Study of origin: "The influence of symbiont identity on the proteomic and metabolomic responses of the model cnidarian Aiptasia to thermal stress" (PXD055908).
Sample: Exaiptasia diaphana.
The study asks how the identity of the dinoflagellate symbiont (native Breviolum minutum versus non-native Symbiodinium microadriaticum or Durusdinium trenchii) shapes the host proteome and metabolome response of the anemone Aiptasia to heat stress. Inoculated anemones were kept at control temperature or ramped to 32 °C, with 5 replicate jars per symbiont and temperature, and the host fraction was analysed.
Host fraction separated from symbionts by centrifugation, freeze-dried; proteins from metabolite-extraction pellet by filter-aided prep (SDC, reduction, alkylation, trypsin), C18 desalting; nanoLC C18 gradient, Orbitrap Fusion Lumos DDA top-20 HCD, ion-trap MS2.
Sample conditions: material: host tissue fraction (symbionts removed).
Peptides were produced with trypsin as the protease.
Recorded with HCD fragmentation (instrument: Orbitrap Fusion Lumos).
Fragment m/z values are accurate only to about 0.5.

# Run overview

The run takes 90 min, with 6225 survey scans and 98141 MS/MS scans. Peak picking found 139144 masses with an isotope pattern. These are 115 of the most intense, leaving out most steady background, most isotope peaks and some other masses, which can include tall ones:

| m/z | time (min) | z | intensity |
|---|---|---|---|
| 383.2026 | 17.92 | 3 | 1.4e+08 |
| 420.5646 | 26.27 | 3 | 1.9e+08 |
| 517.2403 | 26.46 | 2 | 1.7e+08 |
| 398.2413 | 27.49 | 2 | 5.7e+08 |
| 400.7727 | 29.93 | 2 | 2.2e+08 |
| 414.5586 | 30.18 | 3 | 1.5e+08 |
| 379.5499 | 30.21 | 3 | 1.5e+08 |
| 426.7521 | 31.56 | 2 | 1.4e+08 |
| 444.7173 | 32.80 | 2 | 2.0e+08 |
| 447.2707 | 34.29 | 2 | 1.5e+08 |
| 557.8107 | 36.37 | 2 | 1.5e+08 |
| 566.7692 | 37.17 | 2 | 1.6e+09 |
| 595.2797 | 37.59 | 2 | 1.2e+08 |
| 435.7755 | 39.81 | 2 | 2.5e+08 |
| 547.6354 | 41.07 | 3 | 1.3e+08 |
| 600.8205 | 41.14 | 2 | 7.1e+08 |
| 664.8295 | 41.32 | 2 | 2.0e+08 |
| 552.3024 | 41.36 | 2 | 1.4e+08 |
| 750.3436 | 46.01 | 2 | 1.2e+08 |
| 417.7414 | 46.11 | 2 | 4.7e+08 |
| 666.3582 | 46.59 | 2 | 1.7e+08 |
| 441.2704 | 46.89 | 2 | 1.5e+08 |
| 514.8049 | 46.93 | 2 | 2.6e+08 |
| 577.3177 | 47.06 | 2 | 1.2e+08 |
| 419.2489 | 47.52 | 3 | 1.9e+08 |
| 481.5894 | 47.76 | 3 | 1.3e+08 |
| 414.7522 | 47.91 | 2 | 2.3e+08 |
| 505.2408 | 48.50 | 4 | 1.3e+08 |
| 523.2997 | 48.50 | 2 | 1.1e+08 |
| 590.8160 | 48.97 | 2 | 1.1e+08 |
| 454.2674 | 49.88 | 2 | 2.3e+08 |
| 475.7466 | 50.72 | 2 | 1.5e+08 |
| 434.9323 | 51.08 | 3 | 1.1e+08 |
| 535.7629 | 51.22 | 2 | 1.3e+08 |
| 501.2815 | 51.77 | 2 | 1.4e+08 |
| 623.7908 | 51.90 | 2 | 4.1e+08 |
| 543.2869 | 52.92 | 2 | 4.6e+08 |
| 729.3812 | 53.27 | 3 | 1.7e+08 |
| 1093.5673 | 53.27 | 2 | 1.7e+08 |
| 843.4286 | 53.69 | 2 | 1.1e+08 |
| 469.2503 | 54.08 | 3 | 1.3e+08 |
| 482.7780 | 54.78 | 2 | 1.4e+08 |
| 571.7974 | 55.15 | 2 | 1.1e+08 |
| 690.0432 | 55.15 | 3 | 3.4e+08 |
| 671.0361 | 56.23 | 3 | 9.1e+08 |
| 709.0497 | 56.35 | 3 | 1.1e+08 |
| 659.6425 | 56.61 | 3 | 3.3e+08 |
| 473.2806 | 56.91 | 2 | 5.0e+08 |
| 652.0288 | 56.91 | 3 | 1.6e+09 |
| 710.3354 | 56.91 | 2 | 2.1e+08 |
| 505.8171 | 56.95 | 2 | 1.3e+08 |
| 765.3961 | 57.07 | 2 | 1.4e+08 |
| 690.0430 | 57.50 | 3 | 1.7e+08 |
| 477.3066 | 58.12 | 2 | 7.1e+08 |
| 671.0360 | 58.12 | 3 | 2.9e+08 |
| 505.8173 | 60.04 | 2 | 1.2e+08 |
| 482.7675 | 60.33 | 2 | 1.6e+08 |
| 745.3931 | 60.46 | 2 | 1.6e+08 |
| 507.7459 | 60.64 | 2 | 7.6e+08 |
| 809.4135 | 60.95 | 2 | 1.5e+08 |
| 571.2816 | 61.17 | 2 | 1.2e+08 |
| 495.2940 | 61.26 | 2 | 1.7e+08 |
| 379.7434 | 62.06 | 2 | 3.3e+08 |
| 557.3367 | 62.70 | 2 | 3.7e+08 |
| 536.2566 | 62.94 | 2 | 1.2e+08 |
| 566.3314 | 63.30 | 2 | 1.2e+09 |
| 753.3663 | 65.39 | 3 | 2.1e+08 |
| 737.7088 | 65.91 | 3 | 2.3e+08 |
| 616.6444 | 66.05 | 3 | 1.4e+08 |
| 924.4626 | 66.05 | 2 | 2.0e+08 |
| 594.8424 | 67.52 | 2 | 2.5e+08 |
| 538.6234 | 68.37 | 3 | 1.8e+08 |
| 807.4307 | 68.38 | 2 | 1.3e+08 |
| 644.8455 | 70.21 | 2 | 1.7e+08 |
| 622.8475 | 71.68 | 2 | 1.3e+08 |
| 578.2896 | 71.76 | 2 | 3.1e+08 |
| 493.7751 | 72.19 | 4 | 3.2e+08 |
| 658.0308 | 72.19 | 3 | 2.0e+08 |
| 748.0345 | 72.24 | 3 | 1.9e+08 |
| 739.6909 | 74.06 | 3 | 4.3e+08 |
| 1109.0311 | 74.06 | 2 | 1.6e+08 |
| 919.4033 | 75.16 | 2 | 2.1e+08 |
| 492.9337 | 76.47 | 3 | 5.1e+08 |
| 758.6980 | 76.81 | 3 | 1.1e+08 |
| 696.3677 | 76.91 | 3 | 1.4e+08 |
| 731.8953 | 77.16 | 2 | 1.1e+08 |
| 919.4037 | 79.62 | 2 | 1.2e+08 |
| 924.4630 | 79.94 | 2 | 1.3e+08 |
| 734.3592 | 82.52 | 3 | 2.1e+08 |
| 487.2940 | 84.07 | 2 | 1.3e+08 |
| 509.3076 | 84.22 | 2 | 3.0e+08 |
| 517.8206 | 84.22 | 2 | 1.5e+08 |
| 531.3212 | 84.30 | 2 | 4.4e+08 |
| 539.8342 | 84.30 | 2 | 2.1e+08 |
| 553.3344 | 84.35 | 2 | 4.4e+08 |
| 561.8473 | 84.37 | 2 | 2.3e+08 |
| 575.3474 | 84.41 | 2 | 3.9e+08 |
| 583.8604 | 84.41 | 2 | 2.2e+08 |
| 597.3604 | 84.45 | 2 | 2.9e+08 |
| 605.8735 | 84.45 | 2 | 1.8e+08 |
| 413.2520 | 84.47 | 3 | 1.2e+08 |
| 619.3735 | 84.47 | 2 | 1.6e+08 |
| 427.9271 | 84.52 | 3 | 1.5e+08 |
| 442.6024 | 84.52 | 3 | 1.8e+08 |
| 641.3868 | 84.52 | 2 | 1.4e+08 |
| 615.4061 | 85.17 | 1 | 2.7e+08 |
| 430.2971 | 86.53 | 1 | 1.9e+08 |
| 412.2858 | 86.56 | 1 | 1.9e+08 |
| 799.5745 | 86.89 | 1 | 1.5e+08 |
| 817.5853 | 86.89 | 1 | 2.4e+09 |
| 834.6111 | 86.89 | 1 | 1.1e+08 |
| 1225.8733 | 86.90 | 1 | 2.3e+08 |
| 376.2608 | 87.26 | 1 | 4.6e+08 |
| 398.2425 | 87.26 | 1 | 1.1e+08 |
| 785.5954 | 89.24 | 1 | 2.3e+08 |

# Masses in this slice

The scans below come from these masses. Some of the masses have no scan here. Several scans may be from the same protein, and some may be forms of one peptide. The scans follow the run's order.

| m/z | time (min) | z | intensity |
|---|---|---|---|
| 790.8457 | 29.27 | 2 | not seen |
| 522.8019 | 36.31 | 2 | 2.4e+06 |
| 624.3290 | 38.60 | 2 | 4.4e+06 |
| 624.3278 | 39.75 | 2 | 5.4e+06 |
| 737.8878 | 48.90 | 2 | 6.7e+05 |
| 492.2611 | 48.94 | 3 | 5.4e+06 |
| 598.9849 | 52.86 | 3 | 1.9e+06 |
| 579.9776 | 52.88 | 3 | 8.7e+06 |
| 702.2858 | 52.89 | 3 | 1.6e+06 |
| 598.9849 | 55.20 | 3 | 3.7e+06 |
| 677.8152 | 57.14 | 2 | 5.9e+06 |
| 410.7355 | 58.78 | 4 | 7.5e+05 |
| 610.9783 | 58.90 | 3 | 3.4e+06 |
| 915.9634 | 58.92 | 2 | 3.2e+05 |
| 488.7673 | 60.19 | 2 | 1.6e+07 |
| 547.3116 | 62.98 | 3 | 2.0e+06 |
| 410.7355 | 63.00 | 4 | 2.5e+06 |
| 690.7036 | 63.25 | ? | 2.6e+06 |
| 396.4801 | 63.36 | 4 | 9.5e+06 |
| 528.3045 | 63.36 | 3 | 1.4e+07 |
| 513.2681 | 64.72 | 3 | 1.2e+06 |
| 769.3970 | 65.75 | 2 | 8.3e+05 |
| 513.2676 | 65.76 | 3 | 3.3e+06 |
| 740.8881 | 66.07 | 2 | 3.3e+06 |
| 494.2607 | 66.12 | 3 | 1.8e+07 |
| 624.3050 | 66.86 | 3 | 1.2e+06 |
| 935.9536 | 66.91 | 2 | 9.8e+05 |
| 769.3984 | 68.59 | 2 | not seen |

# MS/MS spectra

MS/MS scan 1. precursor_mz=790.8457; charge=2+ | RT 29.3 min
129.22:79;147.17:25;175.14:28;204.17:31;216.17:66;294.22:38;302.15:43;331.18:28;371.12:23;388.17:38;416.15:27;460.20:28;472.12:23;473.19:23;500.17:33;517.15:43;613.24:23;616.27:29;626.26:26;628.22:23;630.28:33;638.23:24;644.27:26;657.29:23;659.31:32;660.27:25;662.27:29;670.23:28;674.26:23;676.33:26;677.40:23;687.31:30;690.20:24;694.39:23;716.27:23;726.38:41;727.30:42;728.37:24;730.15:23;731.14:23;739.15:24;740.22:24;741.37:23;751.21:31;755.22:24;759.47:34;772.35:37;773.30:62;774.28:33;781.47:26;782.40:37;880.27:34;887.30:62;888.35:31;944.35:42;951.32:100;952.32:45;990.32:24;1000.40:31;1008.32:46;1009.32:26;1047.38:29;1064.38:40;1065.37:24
Peak labels:
y1 147.17
y2 294.22
y6 751.21
y7 880.27
y8 951.32
y9 1064.38
b2 216.17
b3 388.17
b4 517.15
b5 630.28
b8 944.35
y9-17 1047.38
b3-17 371.12
b4-17 500.17
b5-17 613.24
y8 13C 952.32
y9 13C 1065.37
Top hit: TND[+57.0215]EIAENDEVM[+15.9949]K (0.65) / [+57.0215]-TNDEIAENDEVM[+15.9949]K (0.05)
From: Uncharacterized protein (A0A913XY70), if the peptide is right

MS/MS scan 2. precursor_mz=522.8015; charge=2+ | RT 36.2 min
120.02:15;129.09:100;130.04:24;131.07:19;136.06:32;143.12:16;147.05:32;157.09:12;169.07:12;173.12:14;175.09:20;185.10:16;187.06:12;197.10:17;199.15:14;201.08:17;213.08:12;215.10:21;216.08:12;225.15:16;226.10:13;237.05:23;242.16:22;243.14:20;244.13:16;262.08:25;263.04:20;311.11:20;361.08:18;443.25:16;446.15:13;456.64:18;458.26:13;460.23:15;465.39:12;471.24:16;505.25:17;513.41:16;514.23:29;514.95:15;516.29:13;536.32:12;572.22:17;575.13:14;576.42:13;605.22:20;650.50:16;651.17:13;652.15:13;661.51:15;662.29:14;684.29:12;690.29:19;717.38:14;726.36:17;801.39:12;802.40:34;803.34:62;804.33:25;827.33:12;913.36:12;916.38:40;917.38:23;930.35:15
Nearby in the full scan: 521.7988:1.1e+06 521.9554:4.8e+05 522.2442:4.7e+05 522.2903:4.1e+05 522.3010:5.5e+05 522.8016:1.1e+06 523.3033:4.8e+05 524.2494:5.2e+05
Peak labels:
y1 147.05
y2 262.08
y3 361.08
y4 460.23
y5 575.13
y6 690.29
y7 803.34
y8 916.38
b2 242.16
b6 684.29
y1-18 129.09
b2-17 225.15
y7 13C 804.33
y8 13C 917.38
Top hit: KLIDDVVDK (0.99)
From: Uncharacterized protein (A0A913XY70)

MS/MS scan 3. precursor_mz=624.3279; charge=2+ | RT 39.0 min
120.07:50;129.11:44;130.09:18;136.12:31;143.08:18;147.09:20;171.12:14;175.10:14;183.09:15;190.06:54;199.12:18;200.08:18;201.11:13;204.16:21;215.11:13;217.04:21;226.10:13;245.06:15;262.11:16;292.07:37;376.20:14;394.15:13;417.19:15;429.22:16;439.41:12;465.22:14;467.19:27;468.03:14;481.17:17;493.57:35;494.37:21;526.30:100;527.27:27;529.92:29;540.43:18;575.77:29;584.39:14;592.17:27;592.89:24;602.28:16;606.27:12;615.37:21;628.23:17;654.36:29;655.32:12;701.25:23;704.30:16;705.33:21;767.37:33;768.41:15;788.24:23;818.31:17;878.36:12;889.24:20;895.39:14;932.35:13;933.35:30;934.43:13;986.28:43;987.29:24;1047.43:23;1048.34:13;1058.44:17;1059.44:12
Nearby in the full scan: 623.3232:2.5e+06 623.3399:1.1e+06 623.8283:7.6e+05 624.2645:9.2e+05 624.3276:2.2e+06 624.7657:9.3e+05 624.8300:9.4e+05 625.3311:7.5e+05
Peak labels:
y1 147.09
y2 204.16
y4 429.22
y5 526.30
y6 654.36
y7 767.37
y8 895.39
y9(2+) 529.92
b1 190.06
b3 481.17
y1-18 129.11
b5-18 704.30
b5-17 705.33
p-18(2+) 615.37
imm. Y 136.12
y5 13C 527.27
y6 13C 655.32
y7 13C 768.41
Top hit: [+42.0106]-M[+15.9949]YQLKPPQGK (0.99)
From: Uncharacterized protein (A0A913XY70)

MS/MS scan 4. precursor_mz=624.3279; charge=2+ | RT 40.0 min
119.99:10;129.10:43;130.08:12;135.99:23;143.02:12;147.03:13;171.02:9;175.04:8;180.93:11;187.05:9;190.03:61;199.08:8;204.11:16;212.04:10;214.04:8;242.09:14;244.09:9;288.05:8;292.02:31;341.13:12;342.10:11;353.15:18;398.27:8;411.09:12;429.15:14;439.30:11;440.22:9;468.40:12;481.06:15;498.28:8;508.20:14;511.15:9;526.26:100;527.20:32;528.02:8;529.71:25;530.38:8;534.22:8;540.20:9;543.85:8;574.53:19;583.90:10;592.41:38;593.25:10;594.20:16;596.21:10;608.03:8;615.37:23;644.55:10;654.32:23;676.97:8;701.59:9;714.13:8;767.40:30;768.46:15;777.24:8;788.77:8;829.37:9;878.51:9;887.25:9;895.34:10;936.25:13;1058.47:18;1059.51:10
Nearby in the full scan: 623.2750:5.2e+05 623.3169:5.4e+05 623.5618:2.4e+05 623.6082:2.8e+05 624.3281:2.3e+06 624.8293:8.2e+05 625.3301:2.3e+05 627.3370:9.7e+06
Same precursor as scan 3. Recurring here: scan 3's y1, y2, y4, y5, y6, y7, y8 and y9(2+).
Peak labels:
y1 147.03
y2 204.11
y4 429.15
y5 526.26
y6 654.32
y7 767.40
y8 895.34
y9 1058.47
y9(2+) 529.71
b1 190.03
b3 481.06
b4 594.20
y1-18 129.10
y2-17 187.05
y4-18 411.09
p-18(2+) 615.37
imm. Y 135.99
y5 13C 527.20
y7 13C 768.46
y9 13C 1059.51
Top hit: [+42.0106]-M[+15.9949]YQLKPPQGK (0.99)
From: Uncharacterized protein (A0A913XY70)

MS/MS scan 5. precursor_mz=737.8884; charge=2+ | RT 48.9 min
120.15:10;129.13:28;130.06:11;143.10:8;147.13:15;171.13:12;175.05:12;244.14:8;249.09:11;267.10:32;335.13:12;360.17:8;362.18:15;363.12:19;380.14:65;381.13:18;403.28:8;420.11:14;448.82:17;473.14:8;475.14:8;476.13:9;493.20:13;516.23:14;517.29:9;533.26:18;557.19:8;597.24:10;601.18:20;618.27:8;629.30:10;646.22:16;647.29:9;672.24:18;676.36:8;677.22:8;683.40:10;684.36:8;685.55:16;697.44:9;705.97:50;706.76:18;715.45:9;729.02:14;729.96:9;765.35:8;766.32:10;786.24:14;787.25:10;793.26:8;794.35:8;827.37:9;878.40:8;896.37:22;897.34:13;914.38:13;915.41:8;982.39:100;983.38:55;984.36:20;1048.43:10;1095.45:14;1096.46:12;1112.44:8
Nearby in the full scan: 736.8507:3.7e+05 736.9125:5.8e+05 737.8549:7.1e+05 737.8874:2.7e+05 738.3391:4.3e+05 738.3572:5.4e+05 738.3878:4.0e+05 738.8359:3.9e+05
Peak labels:
y1 175.05
y3 360.17
y7 786.24
y9 982.39
y10 1095.45
b2 267.10
b3 380.14
b4 493.20
b2-18 249.09
b3-18 362.18
y4 or b4-18 475.14
p-18(2+) 729.02
b3 13C 381.13
y9 13C 983.38
y10 13C 1096.46
Top hit: EHLIPVPVDDNAR (0.99)
From: Uncharacterized protein (A0A913XY70)

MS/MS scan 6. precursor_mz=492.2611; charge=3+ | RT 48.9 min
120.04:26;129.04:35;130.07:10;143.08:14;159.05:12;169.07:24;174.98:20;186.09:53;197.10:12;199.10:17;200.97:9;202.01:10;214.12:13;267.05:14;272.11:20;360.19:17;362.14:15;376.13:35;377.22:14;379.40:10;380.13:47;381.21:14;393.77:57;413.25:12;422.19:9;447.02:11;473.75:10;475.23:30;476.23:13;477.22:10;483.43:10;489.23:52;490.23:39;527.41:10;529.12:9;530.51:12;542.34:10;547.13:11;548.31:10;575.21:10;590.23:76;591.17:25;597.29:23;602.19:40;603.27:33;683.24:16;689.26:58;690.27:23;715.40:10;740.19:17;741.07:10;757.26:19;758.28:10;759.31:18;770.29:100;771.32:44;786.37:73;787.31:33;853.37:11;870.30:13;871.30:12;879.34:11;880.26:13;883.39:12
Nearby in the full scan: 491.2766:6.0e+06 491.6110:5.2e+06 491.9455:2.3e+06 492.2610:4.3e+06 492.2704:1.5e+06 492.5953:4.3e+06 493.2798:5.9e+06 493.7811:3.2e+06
The same neutral mass as scan 5, at another charge and at about the same time. The peaks in common include that scan's b2, b3, y1 and y3.
Peak labels:
y1 174.98
y3 360.19
y6 689.26
b2 267.05
b3 380.13
b3-18 362.14
y7(2+) or b7(2+) 393.77
y4 or b4-18 475.23
y5 or b5 590.23
b7 or y7 786.37
b3 13C 381.21
y6 13C 690.27
Top hit: EHLIPVPVDDNAR (0.99)
From: Uncharacterized protein (A0A913XY70)

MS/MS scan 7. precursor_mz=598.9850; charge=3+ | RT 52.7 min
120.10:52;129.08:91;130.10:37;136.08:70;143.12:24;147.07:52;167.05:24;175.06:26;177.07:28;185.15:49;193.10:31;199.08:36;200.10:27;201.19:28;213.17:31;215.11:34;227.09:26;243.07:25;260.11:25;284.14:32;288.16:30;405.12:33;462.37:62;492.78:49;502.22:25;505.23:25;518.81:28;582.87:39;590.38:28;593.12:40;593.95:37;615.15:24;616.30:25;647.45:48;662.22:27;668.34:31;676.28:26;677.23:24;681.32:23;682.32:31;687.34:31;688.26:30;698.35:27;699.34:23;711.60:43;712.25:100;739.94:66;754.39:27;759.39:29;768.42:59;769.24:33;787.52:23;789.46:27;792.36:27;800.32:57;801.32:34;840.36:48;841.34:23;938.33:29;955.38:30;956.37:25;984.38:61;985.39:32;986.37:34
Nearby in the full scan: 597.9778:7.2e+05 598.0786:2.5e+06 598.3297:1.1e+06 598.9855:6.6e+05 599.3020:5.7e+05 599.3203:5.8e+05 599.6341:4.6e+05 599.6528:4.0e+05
Peak labels:
y1 147.07
y2 260.11
y6 759.39
y8 986.37
b5 615.15
b6(2+) 405.12
b7(2+) 462.37
b8(2+) 518.81
b9(2+) 582.87
b12(2+) 768.42
y1-18 129.08
b6-17 792.36
b4 or y4 502.22
y10(2+) or b10(2+) 647.45
y11(2+) or b11(2+) 712.25
p-18(3+) 593.12
Top hit: TRDELH[+57.0215]NIQEELIK (0.55) / TRD[+57.0215]ELHNIQEELIK (0.25)
From: Uncharacterized protein (A0A913XY70), if the peptide is right

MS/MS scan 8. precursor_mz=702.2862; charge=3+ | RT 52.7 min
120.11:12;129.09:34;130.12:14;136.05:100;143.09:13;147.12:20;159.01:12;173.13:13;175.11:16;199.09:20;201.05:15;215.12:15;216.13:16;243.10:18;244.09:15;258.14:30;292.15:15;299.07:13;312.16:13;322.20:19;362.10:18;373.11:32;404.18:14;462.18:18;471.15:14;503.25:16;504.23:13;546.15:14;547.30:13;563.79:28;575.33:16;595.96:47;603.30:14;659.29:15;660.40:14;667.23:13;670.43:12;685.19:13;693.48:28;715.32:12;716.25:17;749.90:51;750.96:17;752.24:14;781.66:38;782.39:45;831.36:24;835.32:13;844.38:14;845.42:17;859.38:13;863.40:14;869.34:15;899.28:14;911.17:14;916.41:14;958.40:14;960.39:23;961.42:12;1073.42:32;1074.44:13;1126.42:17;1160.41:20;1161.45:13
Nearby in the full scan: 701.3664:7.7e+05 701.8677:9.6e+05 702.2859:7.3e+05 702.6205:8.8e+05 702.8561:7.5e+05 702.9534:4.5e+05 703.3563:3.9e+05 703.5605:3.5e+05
Peak labels:
y1 175.11
y2 322.20
y6 752.24
y7 899.28
y9(2+) 595.96
y12(2+) 781.66
y13(2+) 863.40
b13(2+) 835.32
b2-18 199.09
b3-18 362.10
imm. F 120.11
imm. Y 136.05
Top hit: ESYYPC[+57.0215]DPH[+57.0215]FVTDDM[+15.9949]R (0.90)
From: Uncharacterized protein (A0A913XY70)

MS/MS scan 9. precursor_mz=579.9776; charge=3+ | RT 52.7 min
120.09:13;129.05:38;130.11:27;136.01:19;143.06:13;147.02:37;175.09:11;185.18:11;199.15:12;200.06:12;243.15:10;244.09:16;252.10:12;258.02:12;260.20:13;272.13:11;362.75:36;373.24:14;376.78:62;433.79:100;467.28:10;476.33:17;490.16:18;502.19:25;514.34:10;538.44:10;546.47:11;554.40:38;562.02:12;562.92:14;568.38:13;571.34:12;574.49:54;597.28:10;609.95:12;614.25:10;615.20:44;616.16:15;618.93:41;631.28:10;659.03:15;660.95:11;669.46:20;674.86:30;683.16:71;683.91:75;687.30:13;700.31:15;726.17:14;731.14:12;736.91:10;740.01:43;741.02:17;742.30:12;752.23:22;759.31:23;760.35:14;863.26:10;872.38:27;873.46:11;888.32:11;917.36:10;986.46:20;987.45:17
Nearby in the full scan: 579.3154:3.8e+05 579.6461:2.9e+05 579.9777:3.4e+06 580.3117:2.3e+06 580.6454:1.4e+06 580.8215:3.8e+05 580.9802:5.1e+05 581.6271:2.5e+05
Peak labels:
y1 147.02
y2 260.20
y3 373.24
y4 502.19
y5 631.28
y6 759.31
y7 872.38
y8 986.46
b2 258.02
b5 615.20
b6 752.23
b6(2+) 376.78
b7(2+) 433.79
b8(2+) 490.16
b9(2+) 554.40
b12(2+) 740.01
y1-18 129.05
y5-17 614.25
y6-17 742.30
y10(2+) or b10(2+) 618.93
b11(2+) or y11(2+) 683.16
b5 13C 616.16
y6 13C 760.35
y7 13C 873.46
Top hit: TRDELHNIQEELIK (0.99)
From: Uncharacterized protein (A0A913XY70)

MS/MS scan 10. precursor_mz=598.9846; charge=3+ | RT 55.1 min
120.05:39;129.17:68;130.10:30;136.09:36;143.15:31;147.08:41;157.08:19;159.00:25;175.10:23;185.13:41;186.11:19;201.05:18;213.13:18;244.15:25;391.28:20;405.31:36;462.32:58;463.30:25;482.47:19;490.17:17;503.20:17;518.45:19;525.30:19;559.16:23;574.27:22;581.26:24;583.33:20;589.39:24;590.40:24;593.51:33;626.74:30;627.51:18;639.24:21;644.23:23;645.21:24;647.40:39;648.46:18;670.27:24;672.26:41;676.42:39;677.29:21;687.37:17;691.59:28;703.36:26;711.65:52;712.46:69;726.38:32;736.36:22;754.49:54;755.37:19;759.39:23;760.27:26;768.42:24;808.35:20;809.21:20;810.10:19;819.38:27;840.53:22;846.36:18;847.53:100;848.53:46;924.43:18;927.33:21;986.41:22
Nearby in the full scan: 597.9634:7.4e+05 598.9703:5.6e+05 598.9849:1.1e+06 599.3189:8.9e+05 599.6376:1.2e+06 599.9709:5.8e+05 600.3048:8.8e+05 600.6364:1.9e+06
Against scan 9, this peptide measures about 57.02 Da heavier. Shared peaks include that scan's y1, y6 and y8. Shifted by that mass, divided by the ion's charge: that scan's b5 to 672.26, b6(2+) to 405.31, b7(2+) to 462.32, b12(2+) to 768.42.
Peak labels:
y1 147.08
y6 759.39
y8 986.41
y13(2+) 819.38
b1 159.00
b4 559.16
b5 672.26
b6(2+) 405.31
b7(2+) 462.32
b10(2+) 647.40
b11(2+) 711.65
b12(2+) 768.42
y1-18 129.17
Top hit: [+57.0215]-TRDELHNIQEELIK (0.70)
From: Uncharacterized protein (A0A913XY70), if the peptide is right

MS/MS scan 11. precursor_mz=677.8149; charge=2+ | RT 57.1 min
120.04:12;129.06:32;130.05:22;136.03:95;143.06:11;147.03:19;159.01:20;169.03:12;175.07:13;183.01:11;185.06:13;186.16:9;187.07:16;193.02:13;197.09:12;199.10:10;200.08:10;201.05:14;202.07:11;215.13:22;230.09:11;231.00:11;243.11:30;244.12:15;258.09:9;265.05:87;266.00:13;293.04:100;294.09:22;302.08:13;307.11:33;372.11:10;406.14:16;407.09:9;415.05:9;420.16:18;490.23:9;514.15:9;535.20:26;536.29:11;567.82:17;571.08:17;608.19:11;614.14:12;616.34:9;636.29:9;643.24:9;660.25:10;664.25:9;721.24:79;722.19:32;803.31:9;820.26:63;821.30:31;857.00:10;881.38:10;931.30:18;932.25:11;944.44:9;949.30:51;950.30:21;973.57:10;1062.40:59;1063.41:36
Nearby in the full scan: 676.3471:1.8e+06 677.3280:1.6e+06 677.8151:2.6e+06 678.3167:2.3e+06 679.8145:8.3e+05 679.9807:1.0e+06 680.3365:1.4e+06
Peak labels:
y1 147.03
y2 307.11
y3 420.16
y5 664.25
y6 721.24
y8 949.30
y9 1062.40
b2 293.04
b3 406.14
y1-18 129.06
y8-18 931.30
a2 265.05
y4 or b4 535.20
y7 or b7 820.26
y6 13C 722.19
y8-18 13C 932.25
y8 13C 950.30
y9 13C 1063.41
Top hit: YELEVGEDLC[+57.0215]K (0.99)
From: Uncharacterized protein (A0A913XY70)

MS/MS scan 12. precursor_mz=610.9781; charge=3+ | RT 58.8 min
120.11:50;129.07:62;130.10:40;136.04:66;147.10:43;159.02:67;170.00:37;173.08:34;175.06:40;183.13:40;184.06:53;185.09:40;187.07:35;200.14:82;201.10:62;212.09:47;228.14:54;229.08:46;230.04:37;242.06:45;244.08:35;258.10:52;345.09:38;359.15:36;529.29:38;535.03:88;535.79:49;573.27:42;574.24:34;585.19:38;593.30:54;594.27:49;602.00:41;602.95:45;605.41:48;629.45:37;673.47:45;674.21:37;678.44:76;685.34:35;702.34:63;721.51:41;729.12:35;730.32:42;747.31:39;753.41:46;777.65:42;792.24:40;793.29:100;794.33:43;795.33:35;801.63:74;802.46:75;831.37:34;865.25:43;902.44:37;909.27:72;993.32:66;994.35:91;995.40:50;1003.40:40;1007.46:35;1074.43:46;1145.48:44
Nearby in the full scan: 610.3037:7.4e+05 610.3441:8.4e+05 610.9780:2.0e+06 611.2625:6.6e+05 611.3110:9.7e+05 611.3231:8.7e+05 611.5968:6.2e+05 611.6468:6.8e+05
Peak labels:
y1 147.10
y5 593.30
y6 730.32
y7 801.63
y8 902.44
y9 1003.40
y10 1074.43
y10(3+) 359.15
y11 1145.48
y13(2+) 673.47
y14(2+) 753.41
b5 or y11(2+) 573.27
imm. F 120.11
Top hit: NNPC[+57.0215]SLAATTAHVSLFK (0.99)
From: Uncharacterized protein (A0A913XY70)

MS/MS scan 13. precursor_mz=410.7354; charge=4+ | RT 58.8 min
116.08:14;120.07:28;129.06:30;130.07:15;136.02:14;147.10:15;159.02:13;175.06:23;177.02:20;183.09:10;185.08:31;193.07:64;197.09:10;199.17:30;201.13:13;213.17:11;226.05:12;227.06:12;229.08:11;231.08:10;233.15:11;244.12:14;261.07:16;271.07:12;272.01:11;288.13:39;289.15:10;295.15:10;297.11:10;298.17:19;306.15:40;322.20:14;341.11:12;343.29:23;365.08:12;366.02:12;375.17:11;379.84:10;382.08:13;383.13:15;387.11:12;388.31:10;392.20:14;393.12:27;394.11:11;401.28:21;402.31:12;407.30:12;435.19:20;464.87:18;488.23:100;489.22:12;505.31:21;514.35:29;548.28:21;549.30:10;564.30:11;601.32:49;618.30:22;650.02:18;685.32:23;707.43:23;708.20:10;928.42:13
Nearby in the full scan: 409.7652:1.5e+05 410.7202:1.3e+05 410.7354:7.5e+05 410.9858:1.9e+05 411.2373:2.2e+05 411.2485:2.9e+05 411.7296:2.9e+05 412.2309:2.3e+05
Peak labels:
y1 175.06
y2 322.20
y3 435.19
y4 548.28
y5 685.32
y6(2+) 407.30
y7 928.42
y7(2+) 464.87
y8(2+) 514.35
y9(2+) 564.30
y10(2+) 650.02
y11(2+) 707.43
a2 199.17
y5(2+) or y8(3+) 343.29
imm. F 120.07
y4 13C 549.30
Top hit: LIDD[+57.0215]VVDKHILFR (0.60) / LID[+57.0215]DVVDKHILFR (0.20)
From: Uncharacterized protein (A0A913XY70), if the peptide is right

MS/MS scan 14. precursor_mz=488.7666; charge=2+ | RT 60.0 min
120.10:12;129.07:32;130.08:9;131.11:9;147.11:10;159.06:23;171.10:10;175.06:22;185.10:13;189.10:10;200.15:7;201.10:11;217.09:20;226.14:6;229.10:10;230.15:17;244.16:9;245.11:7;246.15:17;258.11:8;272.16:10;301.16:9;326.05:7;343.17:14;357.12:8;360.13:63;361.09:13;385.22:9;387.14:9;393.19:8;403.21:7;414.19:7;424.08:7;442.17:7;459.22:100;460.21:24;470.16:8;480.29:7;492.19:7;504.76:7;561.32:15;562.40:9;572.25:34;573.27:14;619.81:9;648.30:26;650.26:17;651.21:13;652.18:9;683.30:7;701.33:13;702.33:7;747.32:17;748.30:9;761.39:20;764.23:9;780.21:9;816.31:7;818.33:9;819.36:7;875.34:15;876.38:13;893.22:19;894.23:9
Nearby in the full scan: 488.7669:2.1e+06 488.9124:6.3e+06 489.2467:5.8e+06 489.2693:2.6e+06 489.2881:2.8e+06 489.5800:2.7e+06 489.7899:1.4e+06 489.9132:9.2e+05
Peak labels:
y1 147.11
y2 244.16
y3 301.16
y4 414.19
y5 561.32
y6 747.32
y7 818.33
y8 875.34
b3 230.15
y1-18 129.07
y2-18 226.14
imm. F 120.10
y6 13C 748.30
Top hit: TGAWFLGPK (0.90)
From: Uncharacterized protein (A0A913XY70)

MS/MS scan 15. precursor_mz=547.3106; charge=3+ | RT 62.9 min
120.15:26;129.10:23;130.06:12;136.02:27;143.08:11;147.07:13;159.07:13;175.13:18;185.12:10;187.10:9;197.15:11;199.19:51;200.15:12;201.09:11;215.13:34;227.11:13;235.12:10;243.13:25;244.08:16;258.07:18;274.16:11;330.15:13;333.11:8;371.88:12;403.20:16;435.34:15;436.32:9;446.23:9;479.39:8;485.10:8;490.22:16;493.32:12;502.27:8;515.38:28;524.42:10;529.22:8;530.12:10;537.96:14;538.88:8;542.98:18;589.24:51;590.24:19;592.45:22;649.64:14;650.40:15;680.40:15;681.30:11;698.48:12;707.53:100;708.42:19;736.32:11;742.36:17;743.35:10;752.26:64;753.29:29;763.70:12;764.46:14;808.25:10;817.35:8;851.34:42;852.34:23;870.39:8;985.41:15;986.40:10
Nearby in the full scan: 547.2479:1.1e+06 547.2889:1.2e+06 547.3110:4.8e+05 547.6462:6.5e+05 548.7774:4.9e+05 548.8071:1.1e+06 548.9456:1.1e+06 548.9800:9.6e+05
Peak labels:
y1 175.13
y3 435.34
y5 742.36
y5(2+) 371.88
y6 870.39
y7 985.41
y7(2+) 493.32
y8(2+) 542.98
y9(2+) 592.45
y11(2+) 707.53
b2 227.11
y7-17(2+) 485.10
b7-18 752.26
a2 199.19
imm. F 120.15
y5 13C 743.35
b7-18 13C 753.29
y7 13C 986.40
Top hit: LIDDVVDKH[+57.0215]ILFR (0.75)
From: Uncharacterized protein (A0A913XY70), if the peptide is right

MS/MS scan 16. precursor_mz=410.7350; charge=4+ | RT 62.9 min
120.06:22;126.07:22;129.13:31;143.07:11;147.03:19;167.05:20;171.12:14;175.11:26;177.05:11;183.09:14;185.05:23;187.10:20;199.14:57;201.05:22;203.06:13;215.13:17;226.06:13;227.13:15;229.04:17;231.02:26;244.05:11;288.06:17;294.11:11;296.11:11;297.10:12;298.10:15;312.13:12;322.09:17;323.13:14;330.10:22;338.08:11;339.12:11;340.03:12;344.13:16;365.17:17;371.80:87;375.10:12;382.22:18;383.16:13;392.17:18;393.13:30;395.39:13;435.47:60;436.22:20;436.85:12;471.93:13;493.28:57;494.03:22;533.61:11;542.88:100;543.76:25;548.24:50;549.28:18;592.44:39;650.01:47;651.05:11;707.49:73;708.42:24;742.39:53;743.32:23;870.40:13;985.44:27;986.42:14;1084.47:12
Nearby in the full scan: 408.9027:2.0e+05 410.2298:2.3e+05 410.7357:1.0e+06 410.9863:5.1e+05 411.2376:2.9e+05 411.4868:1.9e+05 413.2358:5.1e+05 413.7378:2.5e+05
Peak labels:
y1 175.11
y2 322.09
y4 548.24
y5 742.39
y5(2+) 371.80
y6 870.40
y6(2+) 436.22
y7 985.44
y7(2+) 493.28
y8 1084.47
y8(2+) 542.88
y9(2+) 592.44
y9(3+) 395.39
y10(2+) 650.01
y11(2+) 707.49
b2 227.13
a2 199.14
imm. F 120.06
y4 13C 549.28
y5 13C 743.32
y7 13C 986.42
Top hit: LIDDVVDKH[+57.0215]ILFR (0.90)
From: Uncharacterized protein (A0A913XY70)

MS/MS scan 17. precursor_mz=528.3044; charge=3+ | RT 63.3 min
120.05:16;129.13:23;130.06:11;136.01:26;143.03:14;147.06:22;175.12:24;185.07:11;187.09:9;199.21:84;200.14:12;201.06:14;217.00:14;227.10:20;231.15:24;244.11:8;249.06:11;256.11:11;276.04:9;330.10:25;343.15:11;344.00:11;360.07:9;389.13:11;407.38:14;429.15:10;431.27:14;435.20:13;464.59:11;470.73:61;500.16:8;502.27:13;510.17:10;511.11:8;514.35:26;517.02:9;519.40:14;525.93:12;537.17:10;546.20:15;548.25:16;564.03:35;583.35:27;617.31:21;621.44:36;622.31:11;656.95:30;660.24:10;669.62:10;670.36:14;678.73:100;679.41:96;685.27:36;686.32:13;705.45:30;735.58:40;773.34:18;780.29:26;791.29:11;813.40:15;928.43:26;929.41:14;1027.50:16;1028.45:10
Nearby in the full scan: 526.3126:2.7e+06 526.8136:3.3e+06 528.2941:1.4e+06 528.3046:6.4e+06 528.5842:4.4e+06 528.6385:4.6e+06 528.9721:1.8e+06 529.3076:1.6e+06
Against scan 16, the neutral mass is about 57.02 Da lighter. The peaks in common include that scan's b2, y1 and y4. Shifted by that mass, divided by the ion's charge: scan 16's y5 to 685.27, y6 to 813.40, y6(2+) to 407.38, y7 to 928.43, y8 to 1027.50.
Peak labels:
y1 175.12
y3 435.20
y4 548.25
y5 685.27
y6 813.40
y6(2+) 407.38
y7 928.43
y8 1027.50
y8(2+) 514.35
y9(2+) 564.03
y10(2+) 621.44
y11(2+) 678.73
y12(2+) 735.58
b2 227.10
a2 199.21
a4 429.15
y5(2+) or y8(3+) 343.15
imm. F 120.05
y5 13C 686.32
y7 13C 929.41
y8 13C 1028.45
Top hit: LIDDVVDKHILFR (0.99)
From: Uncharacterized protein (A0A913XY70)

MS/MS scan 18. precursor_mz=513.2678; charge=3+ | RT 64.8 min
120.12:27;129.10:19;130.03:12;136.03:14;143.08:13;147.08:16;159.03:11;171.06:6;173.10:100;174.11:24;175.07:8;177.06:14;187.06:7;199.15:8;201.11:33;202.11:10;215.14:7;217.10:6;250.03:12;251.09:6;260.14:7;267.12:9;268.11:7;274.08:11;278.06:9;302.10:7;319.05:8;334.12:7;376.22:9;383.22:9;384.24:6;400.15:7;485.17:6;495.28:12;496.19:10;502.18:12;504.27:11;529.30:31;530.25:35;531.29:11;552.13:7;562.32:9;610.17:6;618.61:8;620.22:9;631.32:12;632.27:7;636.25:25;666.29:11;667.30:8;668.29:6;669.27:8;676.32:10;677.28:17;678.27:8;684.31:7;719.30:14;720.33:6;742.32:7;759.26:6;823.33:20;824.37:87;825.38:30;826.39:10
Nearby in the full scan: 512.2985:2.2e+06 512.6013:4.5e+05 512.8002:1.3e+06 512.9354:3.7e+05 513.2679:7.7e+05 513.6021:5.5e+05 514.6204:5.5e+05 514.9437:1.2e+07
Against scan 9, the neutral mass is about 200.13 Da lighter. Shared peaks include that scan's y1, y2, y4, y5 and y6. Moved by the same mass: that scan's b6 to 552.13 (b4 here).
Peak labels:
y1 147.08
y2 260.14
y4 502.18
y5 631.32
y6 759.26
y9(2+) 562.32
b1 173.10
b2 302.10
b4 552.13
b5 666.29
y1-18 129.10
y6-17 742.32
a2 274.08
Top hit: [+57.0215]-DELHNIQEELIK (0.80) / D[+57.0215]ELHNIQEELIK (0.05)
From: Uncharacterized protein (A0A913XY70)

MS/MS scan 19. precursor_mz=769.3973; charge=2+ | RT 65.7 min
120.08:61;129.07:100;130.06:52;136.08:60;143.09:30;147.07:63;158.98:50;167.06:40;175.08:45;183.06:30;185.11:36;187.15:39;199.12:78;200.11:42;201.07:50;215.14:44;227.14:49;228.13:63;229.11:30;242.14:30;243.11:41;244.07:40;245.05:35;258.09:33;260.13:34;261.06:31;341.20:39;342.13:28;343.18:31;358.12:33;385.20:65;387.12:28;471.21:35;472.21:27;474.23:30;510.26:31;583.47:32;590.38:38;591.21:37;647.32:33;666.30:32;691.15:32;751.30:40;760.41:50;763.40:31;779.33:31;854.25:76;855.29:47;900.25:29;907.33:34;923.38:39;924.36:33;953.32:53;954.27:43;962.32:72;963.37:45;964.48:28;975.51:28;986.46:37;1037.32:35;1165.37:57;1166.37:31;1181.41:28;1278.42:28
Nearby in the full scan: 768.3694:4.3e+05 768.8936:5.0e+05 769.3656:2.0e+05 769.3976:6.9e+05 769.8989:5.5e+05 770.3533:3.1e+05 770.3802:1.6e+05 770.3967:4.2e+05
Against scan 9, this peptide measures about 200.13 Da lighter. Recurring here: that scan's y1, y2 and y8.
Peak labels:
y1 147.07
y2 260.13
y8 986.46
y10(2+) 647.32
b3 358.12
b5 666.30
b6 779.33
b7 907.33
b9 1165.37
b10 1278.42
y1-18 129.07
y2-18 242.14
b2-18 227.14
p-18(2+) 760.41
b9 13C 1166.37
Top hit: DELH[+57.0215]NIQEELIK (0.90)
From: Uncharacterized protein (A0A913XY70)

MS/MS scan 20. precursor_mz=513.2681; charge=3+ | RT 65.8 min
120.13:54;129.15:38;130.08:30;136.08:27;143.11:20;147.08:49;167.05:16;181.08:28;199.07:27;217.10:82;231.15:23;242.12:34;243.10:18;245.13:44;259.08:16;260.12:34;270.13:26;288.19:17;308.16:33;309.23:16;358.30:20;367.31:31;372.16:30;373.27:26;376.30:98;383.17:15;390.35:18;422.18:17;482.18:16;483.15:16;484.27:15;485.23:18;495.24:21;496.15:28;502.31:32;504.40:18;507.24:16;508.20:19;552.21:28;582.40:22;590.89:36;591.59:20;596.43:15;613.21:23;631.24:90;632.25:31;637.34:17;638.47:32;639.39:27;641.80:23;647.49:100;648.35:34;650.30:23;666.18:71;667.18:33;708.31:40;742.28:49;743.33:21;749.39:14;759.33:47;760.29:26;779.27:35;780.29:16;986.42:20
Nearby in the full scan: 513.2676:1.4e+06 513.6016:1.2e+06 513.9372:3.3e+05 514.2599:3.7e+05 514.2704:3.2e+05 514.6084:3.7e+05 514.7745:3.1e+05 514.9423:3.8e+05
Same neutral mass as scan 19, at another charge and at about the same time. Shared peaks include scan 19's b5, b6, y1, y2, y8 and y10(2+).
Peak labels:
y1 147.08
y2 260.12
y4 502.31
y5 631.24
y6 759.33
y8 986.42
y9(2+) 590.89
y10(2+) 647.49
b2 245.13
b4 552.21
b5 666.18
b6 779.27
b6(2+) 390.35
y2-18 242.12
a2 217.10
p-18(3+) 507.24
y5 13C 632.25
b5 13C 667.18
y6 13C 760.29
b6 13C 780.29
Top hit: DELH[+57.0215]NIQEELIK (0.90)
From: Uncharacterized protein (A0A913XY70)

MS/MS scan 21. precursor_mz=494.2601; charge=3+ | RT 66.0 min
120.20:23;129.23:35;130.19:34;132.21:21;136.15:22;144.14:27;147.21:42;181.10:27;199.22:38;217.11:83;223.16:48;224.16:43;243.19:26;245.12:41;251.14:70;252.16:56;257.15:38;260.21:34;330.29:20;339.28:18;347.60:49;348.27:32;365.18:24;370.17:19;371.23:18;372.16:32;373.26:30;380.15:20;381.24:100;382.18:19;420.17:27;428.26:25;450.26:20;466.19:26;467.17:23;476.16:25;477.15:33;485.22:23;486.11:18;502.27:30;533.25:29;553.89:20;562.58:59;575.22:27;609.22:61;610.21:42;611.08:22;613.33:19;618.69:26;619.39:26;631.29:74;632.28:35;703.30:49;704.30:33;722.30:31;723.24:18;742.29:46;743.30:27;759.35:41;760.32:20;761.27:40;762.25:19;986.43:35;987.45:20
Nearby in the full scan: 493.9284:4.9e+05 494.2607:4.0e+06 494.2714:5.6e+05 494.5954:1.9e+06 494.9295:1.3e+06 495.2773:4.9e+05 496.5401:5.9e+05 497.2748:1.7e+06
Compared with scan 19, this peptide measures about 57.02 Da lighter. Recurring here: scan 19's y1, y2 and y8. Shifted by that mass, divided by the ion's charge: scan 19's b5 to 609.22, b6 to 722.30, y10(2+) to 618.69.
Peak labels:
y1 147.21
y2 260.21
y4 502.27
y5 631.29
y6 759.35
y6(2+) 380.15
y8 986.43
y9(2+) 562.58
y10(2+) 618.69
b2 245.12
b5 609.22
b6 722.30
y2-17 243.19
y5-18 613.33
a2 217.11
y5 13C 632.28
b6 13C 723.24
y6 13C 760.32
y8 13C 987.45
Top hit: DELHNIQEELIK (0.99)
From: Uncharacterized protein (A0A913XY70)

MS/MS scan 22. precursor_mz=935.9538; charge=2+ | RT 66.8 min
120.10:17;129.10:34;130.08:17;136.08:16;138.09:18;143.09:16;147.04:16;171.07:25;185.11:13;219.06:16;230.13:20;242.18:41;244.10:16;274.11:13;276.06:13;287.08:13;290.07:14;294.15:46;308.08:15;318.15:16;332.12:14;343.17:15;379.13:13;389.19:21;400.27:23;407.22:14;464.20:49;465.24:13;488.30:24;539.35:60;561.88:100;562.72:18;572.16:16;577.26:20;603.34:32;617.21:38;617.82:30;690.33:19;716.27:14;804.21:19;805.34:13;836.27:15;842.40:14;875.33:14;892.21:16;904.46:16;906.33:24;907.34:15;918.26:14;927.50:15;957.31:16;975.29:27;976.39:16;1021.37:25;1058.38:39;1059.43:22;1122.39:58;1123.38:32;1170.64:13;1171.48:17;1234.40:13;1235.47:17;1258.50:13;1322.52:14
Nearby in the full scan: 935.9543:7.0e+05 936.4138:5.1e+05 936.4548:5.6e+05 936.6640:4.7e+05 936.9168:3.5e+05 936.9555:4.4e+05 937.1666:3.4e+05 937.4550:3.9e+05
Peak labels:
y1 147.04
y2 294.15
y3 407.22
y4 464.20
y5 577.26
y6 690.33
y8 906.33
y9 1021.37
y10 1122.39
y10(2+) 561.88
y11 1235.47
y12 1322.52
b2 171.07
b3 242.18
y1-18 129.10
y2-18 276.06
a2 143.09
b4 or y3-18 389.19
y4 13C 465.24
y8 13C 907.34
y10 13C 1123.38
Top hit: VAAM[+15.9949]C[+57.0215]SITDTDLLGIM[+15.9949]K (0.99)
From: Uncharacterized protein (A0A913XY70)

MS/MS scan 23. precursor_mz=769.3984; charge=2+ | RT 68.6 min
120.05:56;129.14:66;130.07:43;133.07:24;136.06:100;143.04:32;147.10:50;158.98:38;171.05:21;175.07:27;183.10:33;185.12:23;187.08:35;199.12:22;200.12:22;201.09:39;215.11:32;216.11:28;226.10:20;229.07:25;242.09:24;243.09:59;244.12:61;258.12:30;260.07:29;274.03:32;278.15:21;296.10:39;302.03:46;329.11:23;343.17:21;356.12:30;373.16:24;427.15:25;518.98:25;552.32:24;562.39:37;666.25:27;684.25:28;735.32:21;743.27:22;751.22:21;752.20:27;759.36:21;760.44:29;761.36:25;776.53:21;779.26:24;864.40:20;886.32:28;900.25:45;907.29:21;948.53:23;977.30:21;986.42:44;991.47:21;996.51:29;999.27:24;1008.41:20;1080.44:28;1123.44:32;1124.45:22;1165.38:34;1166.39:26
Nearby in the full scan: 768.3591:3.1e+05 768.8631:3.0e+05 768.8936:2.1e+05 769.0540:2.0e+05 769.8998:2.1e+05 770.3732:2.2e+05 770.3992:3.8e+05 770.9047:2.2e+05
Peak labels:
y1 147.10
y2 260.07
y3 373.16
y6 759.36
y8 986.42
y9 1123.44
y9(2+) 562.39
b2 302.03
b5 666.25
b6 779.26
b7 907.29
b9 1165.38
y2-18 242.09
y3-17 356.12
a2 274.03
a6 751.22
a8 1008.41
p-18(2+) 760.44
y9 13C 1124.45
b9 13C 1166.39
Top hit: DE[+57.0215]LHNIQEELIK (0.30) / [+57.0215]-DELHNIQEELIK (0.25) / D[+57.0215]ELHNIQEELIK (0.20)
From: Uncharacterized protein (A0A913XY70), if the peptide is right

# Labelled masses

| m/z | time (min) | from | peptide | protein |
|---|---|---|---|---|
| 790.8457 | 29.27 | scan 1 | TND[+57.0215]EIAENDEVM[+15.9949]K (uncertain) | Uncharacterized protein (A0A913XY70), if the peptide is right |
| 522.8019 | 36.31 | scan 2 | KLIDDVVDK | Uncharacterized protein (A0A913XY70) |
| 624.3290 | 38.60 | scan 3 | [+42.0106]-M[+15.9949]YQLKPPQGK | Uncharacterized protein (A0A913XY70) |
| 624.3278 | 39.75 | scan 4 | [+42.0106]-M[+15.9949]YQLKPPQGK | Uncharacterized protein (A0A913XY70) |
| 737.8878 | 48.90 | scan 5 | EHLIPVPVDDNAR | Uncharacterized protein (A0A913XY70) |
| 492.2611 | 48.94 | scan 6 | EHLIPVPVDDNAR | Uncharacterized protein (A0A913XY70) |
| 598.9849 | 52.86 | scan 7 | TRDELH[+57.0215]NIQEELIK (uncertain) | Uncharacterized protein (A0A913XY70), if the peptide is right |
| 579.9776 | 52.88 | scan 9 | TRDELHNIQEELIK | Uncharacterized protein (A0A913XY70) |
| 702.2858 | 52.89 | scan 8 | ESYYPC[+57.0215]DPH[+57.0215]FVTDDM[+15.9949]R | Uncharacterized protein (A0A913XY70) |
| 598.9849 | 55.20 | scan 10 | [+57.0215]-TRDELHNIQEELIK (uncertain) | Uncharacterized protein (A0A913XY70), if the peptide is right |
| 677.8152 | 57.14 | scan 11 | YELEVGEDLC[+57.0215]K | Uncharacterized protein (A0A913XY70) |
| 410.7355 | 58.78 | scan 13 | LIDD[+57.0215]VVDKHILFR (uncertain) | Uncharacterized protein (A0A913XY70), if the peptide is right |
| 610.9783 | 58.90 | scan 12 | NNPC[+57.0215]SLAATTAHVSLFK | Uncharacterized protein (A0A913XY70) |
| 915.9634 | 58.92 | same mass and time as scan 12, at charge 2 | NNPC[+57.0215]SLAATTAHVSLFK | Uncharacterized protein (A0A913XY70) |
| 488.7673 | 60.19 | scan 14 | TGAWFLGPK | Uncharacterized protein (A0A913XY70) |
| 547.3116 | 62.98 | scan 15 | LIDDVVDKH[+57.0215]ILFR (uncertain) | Uncharacterized protein (A0A913XY70), if the peptide is right |
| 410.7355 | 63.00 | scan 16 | LIDDVVDKH[+57.0215]ILFR | Uncharacterized protein (A0A913XY70) |
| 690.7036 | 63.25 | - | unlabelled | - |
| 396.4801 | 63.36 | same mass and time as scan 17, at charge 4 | LIDDVVDKHILFR | Uncharacterized protein (A0A913XY70) |
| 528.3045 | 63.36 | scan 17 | LIDDVVDKHILFR | Uncharacterized protein (A0A913XY70) |
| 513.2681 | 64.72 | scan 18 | [+57.0215]-DELHNIQEELIK (site uncertain) | Uncharacterized protein (A0A913XY70) |
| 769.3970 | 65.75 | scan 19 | DELH[+57.0215]NIQEELIK | Uncharacterized protein (A0A913XY70) |
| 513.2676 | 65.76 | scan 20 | DELH[+57.0215]NIQEELIK | Uncharacterized protein (A0A913XY70) |
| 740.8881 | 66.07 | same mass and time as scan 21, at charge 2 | DELHNIQEELIK | Uncharacterized protein (A0A913XY70) |
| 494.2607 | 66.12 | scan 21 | DELHNIQEELIK | Uncharacterized protein (A0A913XY70) |
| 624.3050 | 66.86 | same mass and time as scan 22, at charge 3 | VAAM[+15.9949]C[+57.0215]SITDTDLLGIM[+15.9949]K | Uncharacterized protein (A0A913XY70) |
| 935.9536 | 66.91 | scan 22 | VAAM[+15.9949]C[+57.0215]SITDTDLLGIM[+15.9949]K | Uncharacterized protein (A0A913XY70) |
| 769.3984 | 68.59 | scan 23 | DE[+57.0215]LHNIQEELIK (only a guess) | Uncharacterized protein (A0A913XY70), if the peptide is right |

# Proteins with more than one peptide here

- Scans 2, 3, 4, 5, 6, 8, 9, 11, 12, 14, 16, 17, 18, 19, 20, 21 and 22: 11 peptides of Uncharacterized protein (A0A913XY70). These scans cover residues 1-10, 34-42, 51-80, 92-105, 152-162, 253-269, 289-305 and 315-327 of its 814 residues. Scans 1, 7, 10, 13, 15 and 23 may belong here too.